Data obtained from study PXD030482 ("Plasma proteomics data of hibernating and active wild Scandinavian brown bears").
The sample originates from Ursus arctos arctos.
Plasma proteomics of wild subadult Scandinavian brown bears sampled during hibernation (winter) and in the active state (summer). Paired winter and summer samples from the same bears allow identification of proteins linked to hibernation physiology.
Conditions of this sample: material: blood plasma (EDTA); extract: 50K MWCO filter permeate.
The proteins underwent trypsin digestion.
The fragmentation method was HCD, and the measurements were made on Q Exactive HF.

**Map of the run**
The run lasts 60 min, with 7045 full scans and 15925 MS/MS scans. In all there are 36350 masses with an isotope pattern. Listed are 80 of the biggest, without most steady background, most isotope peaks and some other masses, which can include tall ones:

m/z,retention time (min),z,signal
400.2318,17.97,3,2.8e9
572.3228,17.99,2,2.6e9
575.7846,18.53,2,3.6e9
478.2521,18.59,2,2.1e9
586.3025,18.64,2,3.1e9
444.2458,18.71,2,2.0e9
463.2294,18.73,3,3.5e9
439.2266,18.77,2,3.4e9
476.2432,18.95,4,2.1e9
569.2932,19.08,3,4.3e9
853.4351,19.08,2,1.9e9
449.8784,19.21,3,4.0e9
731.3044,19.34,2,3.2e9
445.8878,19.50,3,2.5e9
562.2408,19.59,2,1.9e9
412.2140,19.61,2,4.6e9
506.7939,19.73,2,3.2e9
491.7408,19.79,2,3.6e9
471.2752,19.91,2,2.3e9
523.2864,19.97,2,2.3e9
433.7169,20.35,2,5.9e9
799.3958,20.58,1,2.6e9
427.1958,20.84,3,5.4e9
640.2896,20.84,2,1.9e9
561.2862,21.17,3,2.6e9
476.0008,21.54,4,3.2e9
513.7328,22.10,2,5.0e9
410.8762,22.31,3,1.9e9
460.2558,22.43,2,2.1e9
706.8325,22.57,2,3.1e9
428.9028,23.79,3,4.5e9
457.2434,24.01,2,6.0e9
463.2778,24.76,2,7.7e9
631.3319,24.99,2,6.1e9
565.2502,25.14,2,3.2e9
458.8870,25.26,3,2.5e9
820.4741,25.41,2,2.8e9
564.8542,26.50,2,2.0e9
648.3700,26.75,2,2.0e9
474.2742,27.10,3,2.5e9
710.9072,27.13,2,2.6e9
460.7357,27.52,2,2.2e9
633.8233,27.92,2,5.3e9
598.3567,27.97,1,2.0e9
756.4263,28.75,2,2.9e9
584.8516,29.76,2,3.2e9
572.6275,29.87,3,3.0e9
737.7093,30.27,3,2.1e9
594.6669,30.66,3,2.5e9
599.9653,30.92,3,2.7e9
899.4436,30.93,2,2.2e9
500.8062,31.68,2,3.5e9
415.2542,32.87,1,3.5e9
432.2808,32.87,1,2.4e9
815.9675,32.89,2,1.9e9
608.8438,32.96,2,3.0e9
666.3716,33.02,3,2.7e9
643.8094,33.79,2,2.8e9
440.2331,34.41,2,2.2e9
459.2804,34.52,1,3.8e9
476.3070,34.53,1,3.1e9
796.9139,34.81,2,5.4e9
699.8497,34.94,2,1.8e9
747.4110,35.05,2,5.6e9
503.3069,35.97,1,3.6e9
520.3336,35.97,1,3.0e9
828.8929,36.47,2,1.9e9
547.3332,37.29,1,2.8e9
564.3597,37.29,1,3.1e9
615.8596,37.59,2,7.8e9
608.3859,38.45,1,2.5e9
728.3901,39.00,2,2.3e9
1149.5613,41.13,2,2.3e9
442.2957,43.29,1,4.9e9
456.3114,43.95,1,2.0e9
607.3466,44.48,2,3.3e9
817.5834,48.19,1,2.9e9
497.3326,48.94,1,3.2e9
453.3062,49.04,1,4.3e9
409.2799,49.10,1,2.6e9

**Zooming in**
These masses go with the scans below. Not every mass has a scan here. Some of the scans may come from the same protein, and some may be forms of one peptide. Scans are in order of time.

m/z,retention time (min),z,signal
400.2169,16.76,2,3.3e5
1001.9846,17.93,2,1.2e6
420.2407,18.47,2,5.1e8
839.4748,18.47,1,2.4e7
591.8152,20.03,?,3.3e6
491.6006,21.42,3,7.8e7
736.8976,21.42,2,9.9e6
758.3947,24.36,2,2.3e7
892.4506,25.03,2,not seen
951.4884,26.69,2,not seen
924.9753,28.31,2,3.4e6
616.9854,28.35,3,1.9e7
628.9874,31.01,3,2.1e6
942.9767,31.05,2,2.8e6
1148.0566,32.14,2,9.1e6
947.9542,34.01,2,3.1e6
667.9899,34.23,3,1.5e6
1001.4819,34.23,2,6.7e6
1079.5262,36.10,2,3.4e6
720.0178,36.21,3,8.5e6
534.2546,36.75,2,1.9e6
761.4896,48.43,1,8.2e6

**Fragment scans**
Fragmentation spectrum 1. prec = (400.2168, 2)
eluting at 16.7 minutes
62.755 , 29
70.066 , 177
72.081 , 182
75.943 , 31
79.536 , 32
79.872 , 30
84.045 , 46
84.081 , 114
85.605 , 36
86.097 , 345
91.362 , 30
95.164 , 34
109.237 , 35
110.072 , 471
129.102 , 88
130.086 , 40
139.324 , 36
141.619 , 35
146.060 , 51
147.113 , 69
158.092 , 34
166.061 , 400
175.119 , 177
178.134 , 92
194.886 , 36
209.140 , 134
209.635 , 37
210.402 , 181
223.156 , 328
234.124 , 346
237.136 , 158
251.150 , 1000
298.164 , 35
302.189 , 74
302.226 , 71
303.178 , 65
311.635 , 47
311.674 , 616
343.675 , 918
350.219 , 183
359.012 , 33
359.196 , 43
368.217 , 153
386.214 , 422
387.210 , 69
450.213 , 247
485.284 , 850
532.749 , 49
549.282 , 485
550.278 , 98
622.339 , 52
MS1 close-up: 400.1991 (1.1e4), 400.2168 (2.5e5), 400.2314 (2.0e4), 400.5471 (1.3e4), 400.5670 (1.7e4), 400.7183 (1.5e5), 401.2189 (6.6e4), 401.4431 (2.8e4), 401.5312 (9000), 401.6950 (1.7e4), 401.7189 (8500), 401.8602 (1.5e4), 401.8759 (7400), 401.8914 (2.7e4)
Fragment ions: {"immonium V": 72.081, "immonium L/I": 86.097, "immonium H": 110.072, "y1-NH3": 158.092, "y1": 175.119, "int. HV-CO": 209.140, "a2": 223.156, "int. HV": 237.136, "b2": 251.150, "y3": 303.178, "y6-CH4SO++": 311.674, "y6++": 343.675, "b3": 350.219, "p-CH4SO++": 368.217, "y4-CH4SO": 386.214, "y4": 450.213, "y5-CH4SO": 485.284, "y5": 549.282, "b5-H2O": 550.278, "y6-CH4SO": 622.339}
Proposed peptide: LHVM(+15.99)AGR
Est. probability: 90%

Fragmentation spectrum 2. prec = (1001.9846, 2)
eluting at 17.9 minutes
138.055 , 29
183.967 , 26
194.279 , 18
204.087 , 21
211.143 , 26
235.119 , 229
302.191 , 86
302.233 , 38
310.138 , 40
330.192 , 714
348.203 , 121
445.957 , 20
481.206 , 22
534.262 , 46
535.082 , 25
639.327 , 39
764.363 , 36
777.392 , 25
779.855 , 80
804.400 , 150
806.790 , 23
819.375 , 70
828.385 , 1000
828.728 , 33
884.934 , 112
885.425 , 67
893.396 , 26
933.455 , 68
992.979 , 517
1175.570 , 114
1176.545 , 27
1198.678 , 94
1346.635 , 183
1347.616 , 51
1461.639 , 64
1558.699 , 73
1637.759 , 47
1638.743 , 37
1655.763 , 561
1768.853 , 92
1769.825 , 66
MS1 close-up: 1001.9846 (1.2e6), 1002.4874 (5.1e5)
Fragment ions: {"int. PL": 211.143, "b2": 235.119, "int. PPD": 310.138, "b3-H2O": 330.192, "b3": 348.203, "int. PPDGN": 481.206, "y6": 534.262, "b6-H2O": 639.327, "y8": 764.363, "y16++": 779.855, "y17-H2O++": 819.375, "b8": 828.385, "y18++": 884.934, "y9": 893.396, "y19++": 933.455, "p-H2O++": 992.979, "y12": 1175.570, "y14": 1346.635, "y15": 1461.639, "y16": 1558.699, "y17-H2O": 1637.759, "y17-NH3": 1638.743, "y17": 1655.763, "y18": 1768.853}
Proposed peptide: HPLPPDGNPGKETEGGSGTR
Est. probability: 98%

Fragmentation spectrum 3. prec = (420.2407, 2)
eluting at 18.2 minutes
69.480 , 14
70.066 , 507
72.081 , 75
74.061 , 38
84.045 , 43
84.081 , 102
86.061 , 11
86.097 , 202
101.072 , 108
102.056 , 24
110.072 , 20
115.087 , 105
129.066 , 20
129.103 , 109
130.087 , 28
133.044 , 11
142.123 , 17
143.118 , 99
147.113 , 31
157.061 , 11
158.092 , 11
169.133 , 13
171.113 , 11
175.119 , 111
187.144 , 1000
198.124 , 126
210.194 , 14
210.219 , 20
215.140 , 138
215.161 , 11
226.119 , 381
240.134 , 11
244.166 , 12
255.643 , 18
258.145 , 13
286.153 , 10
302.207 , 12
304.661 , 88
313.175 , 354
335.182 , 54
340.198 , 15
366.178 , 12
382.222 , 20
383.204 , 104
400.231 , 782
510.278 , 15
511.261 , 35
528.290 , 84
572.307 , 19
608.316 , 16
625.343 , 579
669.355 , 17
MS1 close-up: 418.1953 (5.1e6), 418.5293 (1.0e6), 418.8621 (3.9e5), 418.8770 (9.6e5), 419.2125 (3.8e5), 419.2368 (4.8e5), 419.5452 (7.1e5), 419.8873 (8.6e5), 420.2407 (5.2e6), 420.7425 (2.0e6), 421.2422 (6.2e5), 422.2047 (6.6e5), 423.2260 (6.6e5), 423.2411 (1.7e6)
Fragment ions: {"immonium P": 70.066, "a1": 74.061, "immonium Q-NH3": 84.045, "immonium L/I": 86.097, "immonium Q": 101.072, "y1-NH3": 158.092, "y1": 175.119, "a2": 187.144, "int. PQ-CO": 198.124, "b2": 215.140, "int. PQ": 226.119, "y2-NH3": 286.153, "y5-NH3++": 304.661, "y5++": 313.175, "y3-H2O": 382.222, "y3-NH3": 383.204, "y3": 400.231, "y4-H2O": 510.278, "y4-NH3": 511.261, "y4": 528.290, "y5-NH3": 608.316, "y5": 625.343}
Proposed peptide: TLPQPQR
Est. probability: 95%

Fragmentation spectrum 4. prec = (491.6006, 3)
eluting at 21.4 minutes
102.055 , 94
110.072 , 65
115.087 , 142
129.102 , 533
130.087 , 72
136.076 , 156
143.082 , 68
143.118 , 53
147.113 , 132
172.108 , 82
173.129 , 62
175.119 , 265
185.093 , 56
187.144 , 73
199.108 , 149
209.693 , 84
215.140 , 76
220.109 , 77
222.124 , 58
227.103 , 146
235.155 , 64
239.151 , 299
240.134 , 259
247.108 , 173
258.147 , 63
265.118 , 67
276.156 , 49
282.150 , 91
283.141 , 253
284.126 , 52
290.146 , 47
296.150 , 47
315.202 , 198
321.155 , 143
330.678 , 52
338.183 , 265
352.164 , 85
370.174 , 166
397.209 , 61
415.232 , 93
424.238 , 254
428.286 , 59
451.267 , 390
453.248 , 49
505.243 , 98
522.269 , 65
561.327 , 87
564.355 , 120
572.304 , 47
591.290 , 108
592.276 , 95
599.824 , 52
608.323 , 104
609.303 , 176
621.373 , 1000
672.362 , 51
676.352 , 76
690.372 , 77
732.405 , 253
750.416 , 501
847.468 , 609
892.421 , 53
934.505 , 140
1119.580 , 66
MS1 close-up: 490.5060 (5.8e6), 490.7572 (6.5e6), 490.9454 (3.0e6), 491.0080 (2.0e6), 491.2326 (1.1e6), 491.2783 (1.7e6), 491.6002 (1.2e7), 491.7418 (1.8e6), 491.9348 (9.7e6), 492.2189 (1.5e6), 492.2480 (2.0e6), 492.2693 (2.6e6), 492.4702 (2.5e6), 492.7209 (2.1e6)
Fragment ions: {"immonium E": 102.055, "immonium Y": 136.076, "y1": 175.119, "int. SP": 185.093, "int. PE-CO": 199.108, "int. PE": 227.103, "b2-H2O": 239.151, "b2-NH3": 240.134, "int. PGQ": 283.141, "int. PEG": 284.126, "y2-NH3": 321.155, "y2": 338.183, "int. PGQS": 370.174, "int. PEGL": 397.209, "y7-H2O++": 415.232, "y7++": 424.238, "y3": 451.267, "b5-NH3": 522.269, "y4": 564.355, "b6-NH3": 609.303, "y5": 621.373, "y6-H2O": 732.405, "y6": 750.416, "y7": 847.468, "b9-NH3": 892.421, "y8": 934.505, "y10": 1119.580}
Proposed peptide: QKPGQSPEGLIYR
Est. probability: 99%

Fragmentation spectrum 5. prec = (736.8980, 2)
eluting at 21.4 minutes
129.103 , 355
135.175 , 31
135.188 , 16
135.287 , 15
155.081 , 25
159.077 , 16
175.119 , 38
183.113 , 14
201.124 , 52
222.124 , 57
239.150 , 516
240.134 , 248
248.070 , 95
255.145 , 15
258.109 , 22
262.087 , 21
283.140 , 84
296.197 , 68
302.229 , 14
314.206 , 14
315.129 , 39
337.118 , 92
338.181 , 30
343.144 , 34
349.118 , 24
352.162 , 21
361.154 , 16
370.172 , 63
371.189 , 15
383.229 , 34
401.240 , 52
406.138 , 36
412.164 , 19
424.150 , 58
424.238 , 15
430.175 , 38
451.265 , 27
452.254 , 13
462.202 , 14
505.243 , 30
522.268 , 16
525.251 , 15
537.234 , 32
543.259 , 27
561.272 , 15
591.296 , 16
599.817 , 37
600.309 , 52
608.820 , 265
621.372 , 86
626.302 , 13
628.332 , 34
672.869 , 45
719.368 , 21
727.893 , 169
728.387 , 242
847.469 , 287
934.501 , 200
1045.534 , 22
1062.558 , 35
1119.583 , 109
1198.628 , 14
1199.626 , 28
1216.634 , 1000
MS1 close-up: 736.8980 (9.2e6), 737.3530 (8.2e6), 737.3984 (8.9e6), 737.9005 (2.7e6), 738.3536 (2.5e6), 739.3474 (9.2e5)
Same neutral mass as scan 4, at another charge and at about the same time. Shared peaks include that scan's y1, y2, y3, y5, y7, y7++, y8 and y10.
Fragment ions: {"int. PG": 155.081, "y1": 175.119, "b2-H2O": 239.150, "b2-NH3": 240.134, "int. PGQ": 283.140, "y2": 338.181, "int. PGQS": 370.172, "y7++": 424.238, "y3": 451.265, "b5-NH3": 522.268, "y11-H2O++": 599.817, "y11-NH3++": 600.309, "y11++": 608.820, "y5": 621.372, "y12++": 672.869, "p-H2O++": 727.893, "p-NH3++": 728.387, "y7": 847.469, "y8": 934.501, "y9-NH3": 1045.534, "y9": 1062.558, "y10": 1119.583, "y11-H2O": 1198.628, "y11": 1216.634}
Proposed peptide: QKPGQSPEGLIYR
Est. probability: 99%

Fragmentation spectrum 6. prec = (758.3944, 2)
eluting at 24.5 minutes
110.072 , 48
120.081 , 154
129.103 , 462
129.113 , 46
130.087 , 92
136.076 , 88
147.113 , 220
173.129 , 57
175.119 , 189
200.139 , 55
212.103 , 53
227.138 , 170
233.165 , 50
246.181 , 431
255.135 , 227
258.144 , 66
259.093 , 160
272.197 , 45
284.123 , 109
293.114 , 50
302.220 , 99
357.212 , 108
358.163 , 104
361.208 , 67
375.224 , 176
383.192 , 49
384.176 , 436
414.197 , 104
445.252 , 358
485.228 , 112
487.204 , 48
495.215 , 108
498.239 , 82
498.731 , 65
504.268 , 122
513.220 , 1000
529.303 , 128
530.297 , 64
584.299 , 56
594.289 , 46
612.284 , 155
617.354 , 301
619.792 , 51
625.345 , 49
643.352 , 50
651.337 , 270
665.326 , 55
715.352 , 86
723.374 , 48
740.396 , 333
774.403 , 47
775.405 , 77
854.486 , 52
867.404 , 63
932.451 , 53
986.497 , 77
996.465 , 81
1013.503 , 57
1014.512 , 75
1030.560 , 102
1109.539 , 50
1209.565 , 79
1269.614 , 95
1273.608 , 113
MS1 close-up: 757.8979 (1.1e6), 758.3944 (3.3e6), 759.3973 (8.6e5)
Fragment ions: {"y1-H2O": 129.103, "y1-NH3": 130.087, "y1": 147.113, "y2": 246.181, "y3": 361.208, "int. PADV": 383.192, "b8-NH3++": 485.228, "y5": 529.303, "int. PNPADV": 594.289, "y6-H2O": 625.345, "y6": 643.352, "y7-NH3": 723.374, "y7": 740.396, "b8": 986.497, "y9-NH3": 996.465, "y9": 1013.503, "y9 isotope": 1014.512, "b11": 1269.614, "y11": 1273.608}
Proposed peptide: KIMQ(+0.98)C(+57.02)LPNPADVK picked at isotope +1
Est. probability: 80%
Competing matches: KIMQC(+57.02)LPNPADVK picked at isotope +2, probability 5%; something unlisted, probability 15%

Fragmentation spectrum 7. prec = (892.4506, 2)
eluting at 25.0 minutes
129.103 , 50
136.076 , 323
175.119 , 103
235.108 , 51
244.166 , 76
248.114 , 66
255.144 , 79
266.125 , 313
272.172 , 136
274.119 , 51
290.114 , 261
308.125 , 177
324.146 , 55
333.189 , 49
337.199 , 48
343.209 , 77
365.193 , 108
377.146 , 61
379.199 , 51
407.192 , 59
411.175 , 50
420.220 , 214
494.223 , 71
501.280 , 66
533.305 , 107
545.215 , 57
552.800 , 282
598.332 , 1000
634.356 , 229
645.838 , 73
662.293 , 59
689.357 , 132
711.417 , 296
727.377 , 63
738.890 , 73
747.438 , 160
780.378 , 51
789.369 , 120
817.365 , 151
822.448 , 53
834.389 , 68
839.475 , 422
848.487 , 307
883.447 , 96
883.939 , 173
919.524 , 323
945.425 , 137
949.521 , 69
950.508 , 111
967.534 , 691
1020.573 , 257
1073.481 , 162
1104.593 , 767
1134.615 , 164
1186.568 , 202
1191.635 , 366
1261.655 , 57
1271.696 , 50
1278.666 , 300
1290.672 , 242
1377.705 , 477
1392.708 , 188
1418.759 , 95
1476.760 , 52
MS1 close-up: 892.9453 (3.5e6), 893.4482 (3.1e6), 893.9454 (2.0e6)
Fragment ions: {"immonium Y": 136.076, "y1": 175.119, "y2-NH3": 255.144, "int. HQ": 266.125, "y2": 272.172, "int. SW": 274.119, "b3-H2O": 290.114, "b3": 308.125, "int. WH": 324.146, "y3": 343.209, "a4": 379.199, "b4": 407.192, "int. SWH": 411.175, "b5": 494.223, "y5": 501.280, "y10++": 552.800, "y6": 598.332, "y11++": 645.838, "b6-H2O": 662.293, "y12++": 689.357, "y7": 711.417, "y13++": 738.890, "a7": 789.369, "b7": 817.365, "y8-NH3": 822.448, "y8": 839.475, "p-H2O++": 883.447, "p-NH3++": 883.939, "b8": 945.425, "y9-H2O": 949.521, "y9-NH3": 950.508, "y9": 967.534, "b9": 1073.481, "y10": 1104.593, "b10": 1186.568, "y11": 1290.672, "y12": 1377.705}
Proposed peptide: GSYVSWHQQLPGTAPR
Est. probability: 99%

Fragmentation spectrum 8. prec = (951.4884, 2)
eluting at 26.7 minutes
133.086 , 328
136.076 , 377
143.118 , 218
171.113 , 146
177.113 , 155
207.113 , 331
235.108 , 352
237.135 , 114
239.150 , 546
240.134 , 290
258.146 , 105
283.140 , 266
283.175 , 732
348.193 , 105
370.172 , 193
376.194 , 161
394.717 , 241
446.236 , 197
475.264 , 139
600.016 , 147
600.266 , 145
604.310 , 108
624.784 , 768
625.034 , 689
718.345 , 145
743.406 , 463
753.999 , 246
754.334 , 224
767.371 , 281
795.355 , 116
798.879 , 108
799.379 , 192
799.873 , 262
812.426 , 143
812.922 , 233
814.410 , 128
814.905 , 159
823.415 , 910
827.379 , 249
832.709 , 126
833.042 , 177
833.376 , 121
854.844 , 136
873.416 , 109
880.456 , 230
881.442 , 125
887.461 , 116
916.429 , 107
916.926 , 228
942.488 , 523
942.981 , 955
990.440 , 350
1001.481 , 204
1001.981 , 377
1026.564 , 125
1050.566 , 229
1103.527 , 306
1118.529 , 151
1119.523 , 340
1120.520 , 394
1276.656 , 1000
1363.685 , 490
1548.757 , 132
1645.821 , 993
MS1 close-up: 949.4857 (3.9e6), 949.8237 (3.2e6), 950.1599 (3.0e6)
Fragment ions: {"immonium Y": 136.076, "int. GL-CO": 143.118, "int. GL": 171.113, "b2-H2O": 239.150, "b2-NH3": 240.134, "int. PGQ": 283.140, "int. KPG": 283.175, "int. PGQS": 370.172, "y3": 376.194, "y4": 475.264, "y5": 604.310, "y6": 767.371, "y15-H2O++": 814.410, "y15-NH3++": 814.905, "y15++": 823.415, "y7": 880.456, "y16++": 887.461, "p-H2O++": 942.488, "p-NH3++": 942.981, "y9": 1050.566, "y11": 1276.656, "y12": 1363.685, "y14": 1548.757, "y15": 1645.821}
Proposed peptide: QKPGQSPEGLIYEVSNR
Est. probability: 99%

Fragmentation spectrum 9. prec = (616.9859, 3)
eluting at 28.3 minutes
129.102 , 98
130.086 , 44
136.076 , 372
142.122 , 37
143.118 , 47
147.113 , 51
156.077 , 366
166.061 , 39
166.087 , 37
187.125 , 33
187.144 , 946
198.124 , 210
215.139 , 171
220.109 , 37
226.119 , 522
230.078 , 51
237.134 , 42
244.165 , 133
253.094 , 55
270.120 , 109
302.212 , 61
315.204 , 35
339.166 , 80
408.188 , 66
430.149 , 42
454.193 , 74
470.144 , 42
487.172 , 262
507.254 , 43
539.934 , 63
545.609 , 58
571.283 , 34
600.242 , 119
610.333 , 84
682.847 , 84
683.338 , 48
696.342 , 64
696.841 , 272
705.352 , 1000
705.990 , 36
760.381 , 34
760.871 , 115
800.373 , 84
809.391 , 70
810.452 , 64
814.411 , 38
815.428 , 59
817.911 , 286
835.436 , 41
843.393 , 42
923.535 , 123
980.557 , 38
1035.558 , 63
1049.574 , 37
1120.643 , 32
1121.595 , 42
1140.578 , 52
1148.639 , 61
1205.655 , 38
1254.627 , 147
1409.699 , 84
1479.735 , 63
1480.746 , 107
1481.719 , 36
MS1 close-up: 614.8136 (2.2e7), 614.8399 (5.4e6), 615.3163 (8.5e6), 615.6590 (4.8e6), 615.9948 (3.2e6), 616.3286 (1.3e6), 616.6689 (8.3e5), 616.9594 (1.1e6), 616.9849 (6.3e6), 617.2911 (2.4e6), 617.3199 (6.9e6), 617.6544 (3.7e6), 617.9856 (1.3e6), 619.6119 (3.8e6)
Compared with scan 3, the neutral mass is about 1009.47 Da heavier. The peaks in common include that scan's b2. Moved by the same mass, divided by the ion's charge: that scan's y3 to 1409.699 (y12 here), y5++ to 817.911 (y14++ here).
Fragment ions: {"y1": 156.077, "a2": 187.144, "int. PQ-CO": 198.124, "b2": 215.139, "int. PQ": 226.119, "y2-NH3": 253.094, "y2": 270.120, "y3": 430.149, "y4-NH3": 470.144, "y4": 487.172, "y14+++": 545.609, "int. PQRVE": 610.333, "y12-H2O++": 696.342, "y12-NH3++": 696.841, "y12++": 705.352, "y13-H2O++": 760.381, "y13-NH3++": 760.871, "y7": 800.373, "y14-NH3++": 809.391, "y14++": 817.911, "b9": 1049.574, "y12": 1409.699}
Proposed peptide: TLPQPQRVESLLGC(+57.02)NH
Est. probability: 90%

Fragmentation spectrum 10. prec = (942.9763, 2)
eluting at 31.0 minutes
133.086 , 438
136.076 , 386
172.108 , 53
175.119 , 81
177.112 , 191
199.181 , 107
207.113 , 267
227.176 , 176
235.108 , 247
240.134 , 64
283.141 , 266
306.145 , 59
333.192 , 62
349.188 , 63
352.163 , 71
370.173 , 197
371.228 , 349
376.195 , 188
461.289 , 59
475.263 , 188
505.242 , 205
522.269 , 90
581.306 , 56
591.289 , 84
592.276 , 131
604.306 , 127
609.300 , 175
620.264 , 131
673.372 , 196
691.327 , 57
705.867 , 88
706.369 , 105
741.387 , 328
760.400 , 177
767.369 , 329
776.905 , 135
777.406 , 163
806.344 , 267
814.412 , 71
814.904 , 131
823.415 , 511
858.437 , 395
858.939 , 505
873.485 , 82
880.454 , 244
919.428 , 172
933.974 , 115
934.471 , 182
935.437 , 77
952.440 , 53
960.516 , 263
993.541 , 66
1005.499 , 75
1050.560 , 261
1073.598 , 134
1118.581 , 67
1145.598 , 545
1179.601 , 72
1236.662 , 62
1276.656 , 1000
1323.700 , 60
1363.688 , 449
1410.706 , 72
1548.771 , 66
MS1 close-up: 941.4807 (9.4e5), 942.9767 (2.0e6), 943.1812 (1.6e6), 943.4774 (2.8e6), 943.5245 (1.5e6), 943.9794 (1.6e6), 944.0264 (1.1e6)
Compared with scan 8, the neutral mass is about 17.02 Da lighter. Recurring here: scan 8's y5, y6, y7, y9, y11, y12, y14 and y15++.
Fragment ions: {"immonium Y": 136.076, "y1": 175.119, "int. LI-CO": 199.181, "int. LI": 227.176, "b2": 240.134, "int. PGQ": 283.141, "int. PGQS": 370.173, "y3": 376.195, "y4": 475.263, "b5-NH3": 505.242, "b5": 522.269, "a6": 581.306, "b6-H2O": 591.289, "b6-NH3": 592.276, "y5": 604.306, "b6": 609.300, "y6": 767.369, "y15-H2O++": 814.412, "y15-NH3++": 814.904, "y15++": 823.415, "y7": 880.454, "p-H2O++": 933.974, "p-NH3++": 934.471, "y8": 993.541, "b10": 1005.499, "y9": 1050.560, "b11": 1118.581, "y10": 1179.601, "y11": 1276.656, "y12": 1363.688, "y14": 1548.771}
Proposed peptide: (-17.03)-QKPGQSPEGLIYEVSNR
Est. probability: 99%

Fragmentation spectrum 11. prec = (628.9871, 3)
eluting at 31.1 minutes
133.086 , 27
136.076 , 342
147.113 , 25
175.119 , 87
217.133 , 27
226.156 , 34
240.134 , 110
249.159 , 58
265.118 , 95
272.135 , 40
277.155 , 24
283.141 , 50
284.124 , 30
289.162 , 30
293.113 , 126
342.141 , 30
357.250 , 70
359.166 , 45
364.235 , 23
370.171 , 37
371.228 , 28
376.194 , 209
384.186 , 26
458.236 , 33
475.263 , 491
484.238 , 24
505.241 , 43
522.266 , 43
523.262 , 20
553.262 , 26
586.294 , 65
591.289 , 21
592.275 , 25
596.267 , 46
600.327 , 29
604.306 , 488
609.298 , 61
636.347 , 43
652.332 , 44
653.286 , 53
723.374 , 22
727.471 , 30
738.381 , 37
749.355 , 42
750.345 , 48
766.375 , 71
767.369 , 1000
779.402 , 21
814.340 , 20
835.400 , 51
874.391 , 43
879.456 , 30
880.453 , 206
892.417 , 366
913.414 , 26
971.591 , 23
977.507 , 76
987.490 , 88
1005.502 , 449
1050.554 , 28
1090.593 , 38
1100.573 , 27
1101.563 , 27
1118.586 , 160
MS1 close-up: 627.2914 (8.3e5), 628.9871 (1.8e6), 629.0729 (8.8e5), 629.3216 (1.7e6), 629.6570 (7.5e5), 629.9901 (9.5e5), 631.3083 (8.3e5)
Same neutral mass as scan 10, in a different charge state and at about the same time. Shared peaks include that scan's b11, y1, y3, y4, y5, y6, y7 and y9.
Fragment ions: {"immonium Y": 136.076, "y1": 175.119, "int. KP": 226.156, "b2": 240.134, "int. IY-CO": 249.159, "int. YE-CO": 265.118, "y2-NH3": 272.135, "int. IY": 277.155, "int. PGQ": 283.141, "int. PEG": 284.124, "y2": 289.162, "int. YE": 293.113, "y3-NH3": 359.166, "int. PGQS": 370.171, "y3": 376.194, "y6++": 384.186, "y4-NH3": 458.236, "y4": 475.263, "b5-NH3": 505.241, "b5": 522.266, "y5-H2O": 586.294, "b6-H2O": 591.289, "b6-NH3": 592.275, "int. PGQSPE": 596.267, "y5": 604.306, "b6": 609.298, "y6-H2O": 749.355, "y6-NH3": 750.345, "y14-NH3++": 766.375, "y6": 767.369, "b8": 835.400, "y7": 880.453, "b9": 892.417, "a10": 977.507, "b10-H2O": 987.490, "b10": 1005.502, "y9": 1050.554, "a11": 1090.593, "b11-H2O": 1100.573, "b11-NH3": 1101.563, "b11": 1118.586}
Proposed peptide: (-17.03)-QKPGQSPEGLIYEVSNR
Est. probability: 99%
Likely also present: TC(+57.02)PKPDDVPFATVVPLK [z=3] - y1 147.113, y3 357.250, y7 727.471, b7 814.340, b8 913.414, y9 971.591

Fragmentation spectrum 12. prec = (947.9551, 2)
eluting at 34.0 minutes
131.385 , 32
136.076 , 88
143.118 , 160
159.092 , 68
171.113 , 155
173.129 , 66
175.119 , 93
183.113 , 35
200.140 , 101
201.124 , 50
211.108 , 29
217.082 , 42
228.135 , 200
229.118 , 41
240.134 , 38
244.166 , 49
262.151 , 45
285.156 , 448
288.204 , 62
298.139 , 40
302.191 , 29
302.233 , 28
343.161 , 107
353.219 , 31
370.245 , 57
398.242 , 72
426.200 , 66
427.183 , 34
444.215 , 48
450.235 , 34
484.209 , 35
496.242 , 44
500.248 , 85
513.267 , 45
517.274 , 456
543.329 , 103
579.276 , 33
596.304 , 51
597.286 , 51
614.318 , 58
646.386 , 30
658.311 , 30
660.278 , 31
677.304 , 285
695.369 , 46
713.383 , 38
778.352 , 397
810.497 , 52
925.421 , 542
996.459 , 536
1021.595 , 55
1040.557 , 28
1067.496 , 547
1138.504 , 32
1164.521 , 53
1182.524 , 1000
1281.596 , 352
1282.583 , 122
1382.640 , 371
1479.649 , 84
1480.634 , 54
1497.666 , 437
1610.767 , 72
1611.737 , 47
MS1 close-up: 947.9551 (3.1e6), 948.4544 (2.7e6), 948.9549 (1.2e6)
Fragment ions: {"a2": 143.118, "b2": 171.113, "int. TV-CO": 173.129, "y1": 175.119, "int. TV-H2O": 183.113, "int. IN-CO": 200.140, "int. TV": 201.124, "int. DT": 217.082, "int. IN": 228.135, "int. LD": 229.118, "y2": 262.151, "b3": 285.156, "int. NLD": 343.161, "a4": 370.245, "b4": 398.242, "b5-NH3": 496.242, "y5-NH3": 500.248, "b5": 513.267, "y5": 517.274, "b6-H2O": 596.304, "b6-NH3": 597.286, "b6": 614.318, "y6-NH3": 660.278, "y6": 677.304, "b7-H2O": 695.369, "b7": 713.383, "y7": 778.352, "y8": 925.421, "y9": 996.459, "y10": 1067.496, "y11-H2O": 1164.521, "y11": 1182.524, "y12": 1281.596, "y13": 1382.640, "y14-H2O": 1479.649, "y14-NH3": 1480.634, "y14": 1497.666}
Proposed peptide: GINLDTVDAAFTC(+57.02)PGTSR
Est. probability: 99%

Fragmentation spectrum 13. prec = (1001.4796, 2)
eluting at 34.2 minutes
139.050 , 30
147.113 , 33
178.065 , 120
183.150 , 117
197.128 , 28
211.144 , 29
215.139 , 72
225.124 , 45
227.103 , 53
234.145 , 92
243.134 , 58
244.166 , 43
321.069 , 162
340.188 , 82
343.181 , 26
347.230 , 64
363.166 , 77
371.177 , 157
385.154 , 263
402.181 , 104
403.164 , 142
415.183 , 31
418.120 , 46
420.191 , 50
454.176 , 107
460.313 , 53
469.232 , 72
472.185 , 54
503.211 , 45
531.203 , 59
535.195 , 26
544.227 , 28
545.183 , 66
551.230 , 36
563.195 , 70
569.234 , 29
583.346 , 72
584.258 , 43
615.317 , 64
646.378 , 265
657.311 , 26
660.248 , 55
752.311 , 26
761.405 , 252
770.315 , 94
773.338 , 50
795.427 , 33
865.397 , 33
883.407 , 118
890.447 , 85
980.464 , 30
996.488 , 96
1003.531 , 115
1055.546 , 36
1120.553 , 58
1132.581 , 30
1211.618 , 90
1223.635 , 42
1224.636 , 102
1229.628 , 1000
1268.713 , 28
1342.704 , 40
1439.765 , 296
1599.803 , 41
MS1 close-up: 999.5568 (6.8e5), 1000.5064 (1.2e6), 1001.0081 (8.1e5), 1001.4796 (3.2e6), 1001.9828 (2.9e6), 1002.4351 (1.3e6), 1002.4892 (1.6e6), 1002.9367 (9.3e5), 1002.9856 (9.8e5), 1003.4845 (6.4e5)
Fragment ions: {"y1": 147.113, "int. PI-CO": 183.150, "int. PI": 211.144, "a2": 215.139, "b2-H2O": 225.124, "int. PE": 227.103, "y2": 234.145, "b2": 243.134, "int. C(+57.02)C(+57.02)": 321.069, "int. IPE": 340.188, "y3": 347.230, "int. C(+57.02)PI": 371.177, "b3-H2O": 385.154, "b3": 403.164, "int. LEN(+0.98)G": 415.183, "int. C(+57.02)C(+57.02)P": 418.120, "y4": 460.313, "int. PELE": 469.232, "int. LC(+57.02)C(+57.02)P": 531.203, "b4-H2O": 545.183, "b4": 563.195, "int. PELEN(+0.98)": 584.258, "y11++": 615.317, "y6": 646.378, "b5": 660.248, "y7": 761.405, "b6": 773.338, "y8": 890.447, "y9": 1003.531, "y10": 1132.581, "y11-H2O": 1211.618, "y11": 1229.628, "y12": 1342.704, "y13": 1439.765, "y14": 1599.803}
Proposed peptide: ELC(+57.02)C(+57.02)PIPELEN(+0.98)GEIISK
Est. probability: 99%

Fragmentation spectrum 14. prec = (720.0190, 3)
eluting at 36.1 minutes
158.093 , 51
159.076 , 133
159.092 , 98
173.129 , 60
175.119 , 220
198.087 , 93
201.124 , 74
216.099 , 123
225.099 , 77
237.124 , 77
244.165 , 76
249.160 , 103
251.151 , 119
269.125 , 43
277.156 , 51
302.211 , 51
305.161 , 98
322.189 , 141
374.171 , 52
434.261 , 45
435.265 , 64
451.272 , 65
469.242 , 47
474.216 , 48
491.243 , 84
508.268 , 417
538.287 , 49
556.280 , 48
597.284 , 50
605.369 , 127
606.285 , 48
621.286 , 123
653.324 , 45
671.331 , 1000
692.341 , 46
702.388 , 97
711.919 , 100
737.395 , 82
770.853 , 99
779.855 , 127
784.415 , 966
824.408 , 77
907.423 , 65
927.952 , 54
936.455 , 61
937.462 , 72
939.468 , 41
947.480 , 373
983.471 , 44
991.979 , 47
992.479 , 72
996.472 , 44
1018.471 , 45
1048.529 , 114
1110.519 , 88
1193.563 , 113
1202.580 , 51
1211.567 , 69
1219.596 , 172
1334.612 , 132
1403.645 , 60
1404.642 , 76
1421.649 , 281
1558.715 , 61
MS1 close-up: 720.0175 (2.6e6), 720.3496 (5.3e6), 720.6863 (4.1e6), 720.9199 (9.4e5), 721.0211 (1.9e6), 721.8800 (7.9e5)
Fragment ions: {"y1-NH3": 158.093, "b2": 159.076, "immonium W": 159.092, "int. SL-CO": 173.129, "y1": 175.119, "int. SQ-H2O": 198.087, "int. SL": 201.124, "int. SQ": 216.099, "int. HS": 225.099, "int. YL-CO": 249.160, "int. LH": 251.151, "b3-H2O": 269.125, "int. YL": 277.156, "y2-NH3": 305.161, "y2": 322.189, "b4": 374.171, "b5-H2O": 469.242, "y3-NH3": 491.243, "y3": 508.268, "b12-H2O++": 597.284, "b12++": 606.285, "y4-H2O": 653.324, "y4": 671.331, "b7": 737.395, "y12-H2O++": 770.853, "y12++": 779.855, "y5": 784.415, "y15-NH3++": 927.952, "y15++": 936.455, "b9": 939.468, "y6": 947.480, "b17-H2O++": 983.471, "y16-NH3++": 991.979, "b17++": 992.479, "b10": 996.472, "y7": 1048.529, "b11": 1110.519, "b12-H2O": 1193.563, "y9-NH3": 1202.580, "b12": 1211.567, "y9": 1219.596, "y10": 1334.612, "y11-H2O": 1403.645, "y11-NH3": 1404.642, "y11": 1421.649, "y12": 1558.715}
Proposed peptide: ASQSLLHSN(+0.98)GNTYLYWFR
Est. probability: 99%

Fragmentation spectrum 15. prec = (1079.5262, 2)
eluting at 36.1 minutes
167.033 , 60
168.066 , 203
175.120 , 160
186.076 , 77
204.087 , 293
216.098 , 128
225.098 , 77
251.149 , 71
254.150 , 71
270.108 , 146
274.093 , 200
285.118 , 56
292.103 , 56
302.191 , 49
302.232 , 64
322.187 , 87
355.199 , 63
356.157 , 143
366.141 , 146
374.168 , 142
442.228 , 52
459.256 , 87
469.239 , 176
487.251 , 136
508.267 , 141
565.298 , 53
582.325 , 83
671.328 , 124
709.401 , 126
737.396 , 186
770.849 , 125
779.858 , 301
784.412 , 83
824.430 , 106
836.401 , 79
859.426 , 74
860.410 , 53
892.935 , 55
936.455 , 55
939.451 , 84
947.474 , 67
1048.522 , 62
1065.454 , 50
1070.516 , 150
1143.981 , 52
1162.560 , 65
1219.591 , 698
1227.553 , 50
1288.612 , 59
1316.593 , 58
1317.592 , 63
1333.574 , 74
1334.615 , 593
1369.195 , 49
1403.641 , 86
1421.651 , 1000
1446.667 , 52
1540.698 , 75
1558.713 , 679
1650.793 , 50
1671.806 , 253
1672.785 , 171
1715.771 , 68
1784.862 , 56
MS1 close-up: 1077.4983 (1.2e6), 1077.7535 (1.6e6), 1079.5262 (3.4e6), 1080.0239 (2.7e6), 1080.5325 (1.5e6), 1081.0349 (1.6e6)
The same neutral mass as scan 14, at another charge and at about the same time. Recurring here: scan 14's y6, y7, y9, y10, y11, y12, y12++ and y15++.
Fragment ions: {"y1": 175.120, "int. SQ": 216.098, "int. HS": 225.098, "int. LH": 251.149, "b3-NH3": 270.108, "y2": 322.187, "b4-H2O": 356.157, "b4": 374.168, "a5": 459.256, "b5-H2O": 469.239, "b5": 487.251, "y3": 508.267, "b6-H2O": 582.325, "y4": 671.328, "a7": 709.401, "b7": 737.396, "y12-H2O++": 770.849, "y12++": 779.858, "y5": 784.412, "b8": 824.430, "y13++": 836.401, "y14++": 892.935, "y15++": 936.455, "b9": 939.451, "y6": 947.474, "y7": 1048.522, "p-H2O++": 1070.516, "y8": 1162.560, "y9": 1219.591, "y10-H2O": 1316.593, "y10-NH3": 1317.592, "y10": 1334.615, "y11-H2O": 1403.641, "y11": 1421.651, "y12-H2O": 1540.698, "y12": 1558.713, "b15": 1650.793, "y13": 1671.806, "y14": 1784.862}
Proposed peptide: ASQSLLHSN(+0.98)GNTYLYWFR
Est. probability: 99%

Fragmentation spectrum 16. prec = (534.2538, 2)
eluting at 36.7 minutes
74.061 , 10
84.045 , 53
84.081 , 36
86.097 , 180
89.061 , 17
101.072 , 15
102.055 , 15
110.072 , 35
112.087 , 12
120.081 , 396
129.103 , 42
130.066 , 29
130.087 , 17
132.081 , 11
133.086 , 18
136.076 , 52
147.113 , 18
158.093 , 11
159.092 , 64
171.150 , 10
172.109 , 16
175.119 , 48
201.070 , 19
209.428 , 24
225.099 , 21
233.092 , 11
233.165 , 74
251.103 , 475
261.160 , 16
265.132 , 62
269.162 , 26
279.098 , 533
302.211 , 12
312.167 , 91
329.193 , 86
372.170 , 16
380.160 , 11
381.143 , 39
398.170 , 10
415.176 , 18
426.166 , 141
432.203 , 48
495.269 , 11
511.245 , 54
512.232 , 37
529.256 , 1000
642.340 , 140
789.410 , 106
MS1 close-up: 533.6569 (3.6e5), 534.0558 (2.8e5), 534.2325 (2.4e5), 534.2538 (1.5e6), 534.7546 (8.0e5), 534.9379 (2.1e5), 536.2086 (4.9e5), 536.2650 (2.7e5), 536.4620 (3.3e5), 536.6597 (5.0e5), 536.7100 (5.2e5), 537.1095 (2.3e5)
Fragment ions: {"immonium L/I": 86.097, "immonium R-NH3": 112.087, "immonium F": 120.081, "immonium Y": 136.076, "y1-NH3": 158.093, "y1": 175.119, "int. PC": 201.070, "int. FI-CO": 233.165, "a2": 251.103, "int. FI": 261.160, "y5++": 265.132, "b2": 279.098, "y3-NH3": 312.167, "y3": 329.193, "a3": 398.170, "y4-NH3": 415.176, "b3": 426.166, "y4": 432.203, "y5-NH3": 512.232, "y5": 529.256, "y6": 642.340, "y7": 789.410}
Proposed peptide: DYFIPCPGR
Est. probability: 99%

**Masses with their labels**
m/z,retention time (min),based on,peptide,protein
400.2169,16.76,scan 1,LHVM(+15.99)AGR,HPX
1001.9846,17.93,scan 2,HPLPPDGNPGKETEGGSGTR,HPX
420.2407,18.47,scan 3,TLPQPQR,HPX
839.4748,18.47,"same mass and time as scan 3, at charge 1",TLPQPQR,HPX
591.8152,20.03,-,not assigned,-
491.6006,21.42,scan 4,QKPGQSPEGLIYR,Ig-like domain-containing protein (A0A452TSB7)
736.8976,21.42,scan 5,QKPGQSPEGLIYR,Ig-like domain-containing protein (A0A452TSB7)
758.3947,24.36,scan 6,KIMQ(+0.98)C(+57.02)LPNPADVK picked at isotope +1 (uncertain),Complement component 4 binding protein alpha (A0A452S6A7)
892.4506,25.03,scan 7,GSYVSWHQQLPGTAPR,Ig-like domain-containing protein (A0A452RJH1)
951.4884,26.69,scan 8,QKPGQSPEGLIYEVSNR,Ig-like domain-containing protein (A0A452TS39)
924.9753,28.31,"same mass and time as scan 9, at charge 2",TLPQPQRVESLLGC(+57.02)NH,HPX
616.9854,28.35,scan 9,TLPQPQRVESLLGC(+57.02)NH,HPX
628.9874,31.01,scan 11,(-17.03)-QKPGQSPEGLIYEVSNR,Ig-like domain-containing protein (A0A452TS39)
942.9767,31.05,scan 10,(-17.03)-QKPGQSPEGLIYEVSNR,Ig-like domain-containing protein (A0A452TS39)
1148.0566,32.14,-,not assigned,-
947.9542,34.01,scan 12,GINLDTVDAAFTC(+57.02)PGTSR,HPX
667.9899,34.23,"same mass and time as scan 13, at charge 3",ELC(+57.02)C(+57.02)PIPELEN(+0.98)GEIISK,Complement component 4 binding protein alpha (A0A452S6A7)
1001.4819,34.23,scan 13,ELC(+57.02)C(+57.02)PIPELEN(+0.98)GEIISK,Complement component 4 binding protein alpha (A0A452S6A7)
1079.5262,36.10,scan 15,ASQSLLHSN(+0.98)GNTYLYWFR,Ig-like domain-containing protein (A0A452TSB7)
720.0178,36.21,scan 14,ASQSLLHSN(+0.98)GNTYLYWFR,Ig-like domain-containing protein (A0A452TSB7)
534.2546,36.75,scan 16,DYFIPCPGR,HPX
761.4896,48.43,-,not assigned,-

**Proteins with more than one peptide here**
- Scans 1, 2, 3, 9, 12 and 16: 6 peptides of Hemopexin (HPX, A0A452SJY2, Ursus americanus). These scans cover residues 24-43, 228-236, 356-380 and 449-464 of its 464 residues.
- Scans 4, 5, 14 and 15: 2 peptides of Ig-like domain-containing protein (A0A452TSB7, Ursus maritimus). These scans cover residues 45-75 of its 151 residues.
- Scans 6 and 13: 2 peptides of Complement component 4 binding protein alpha (A0A452S6A7, Ursus americanus). These scans cover residues 370-386 and 562-574 of its 605 residues.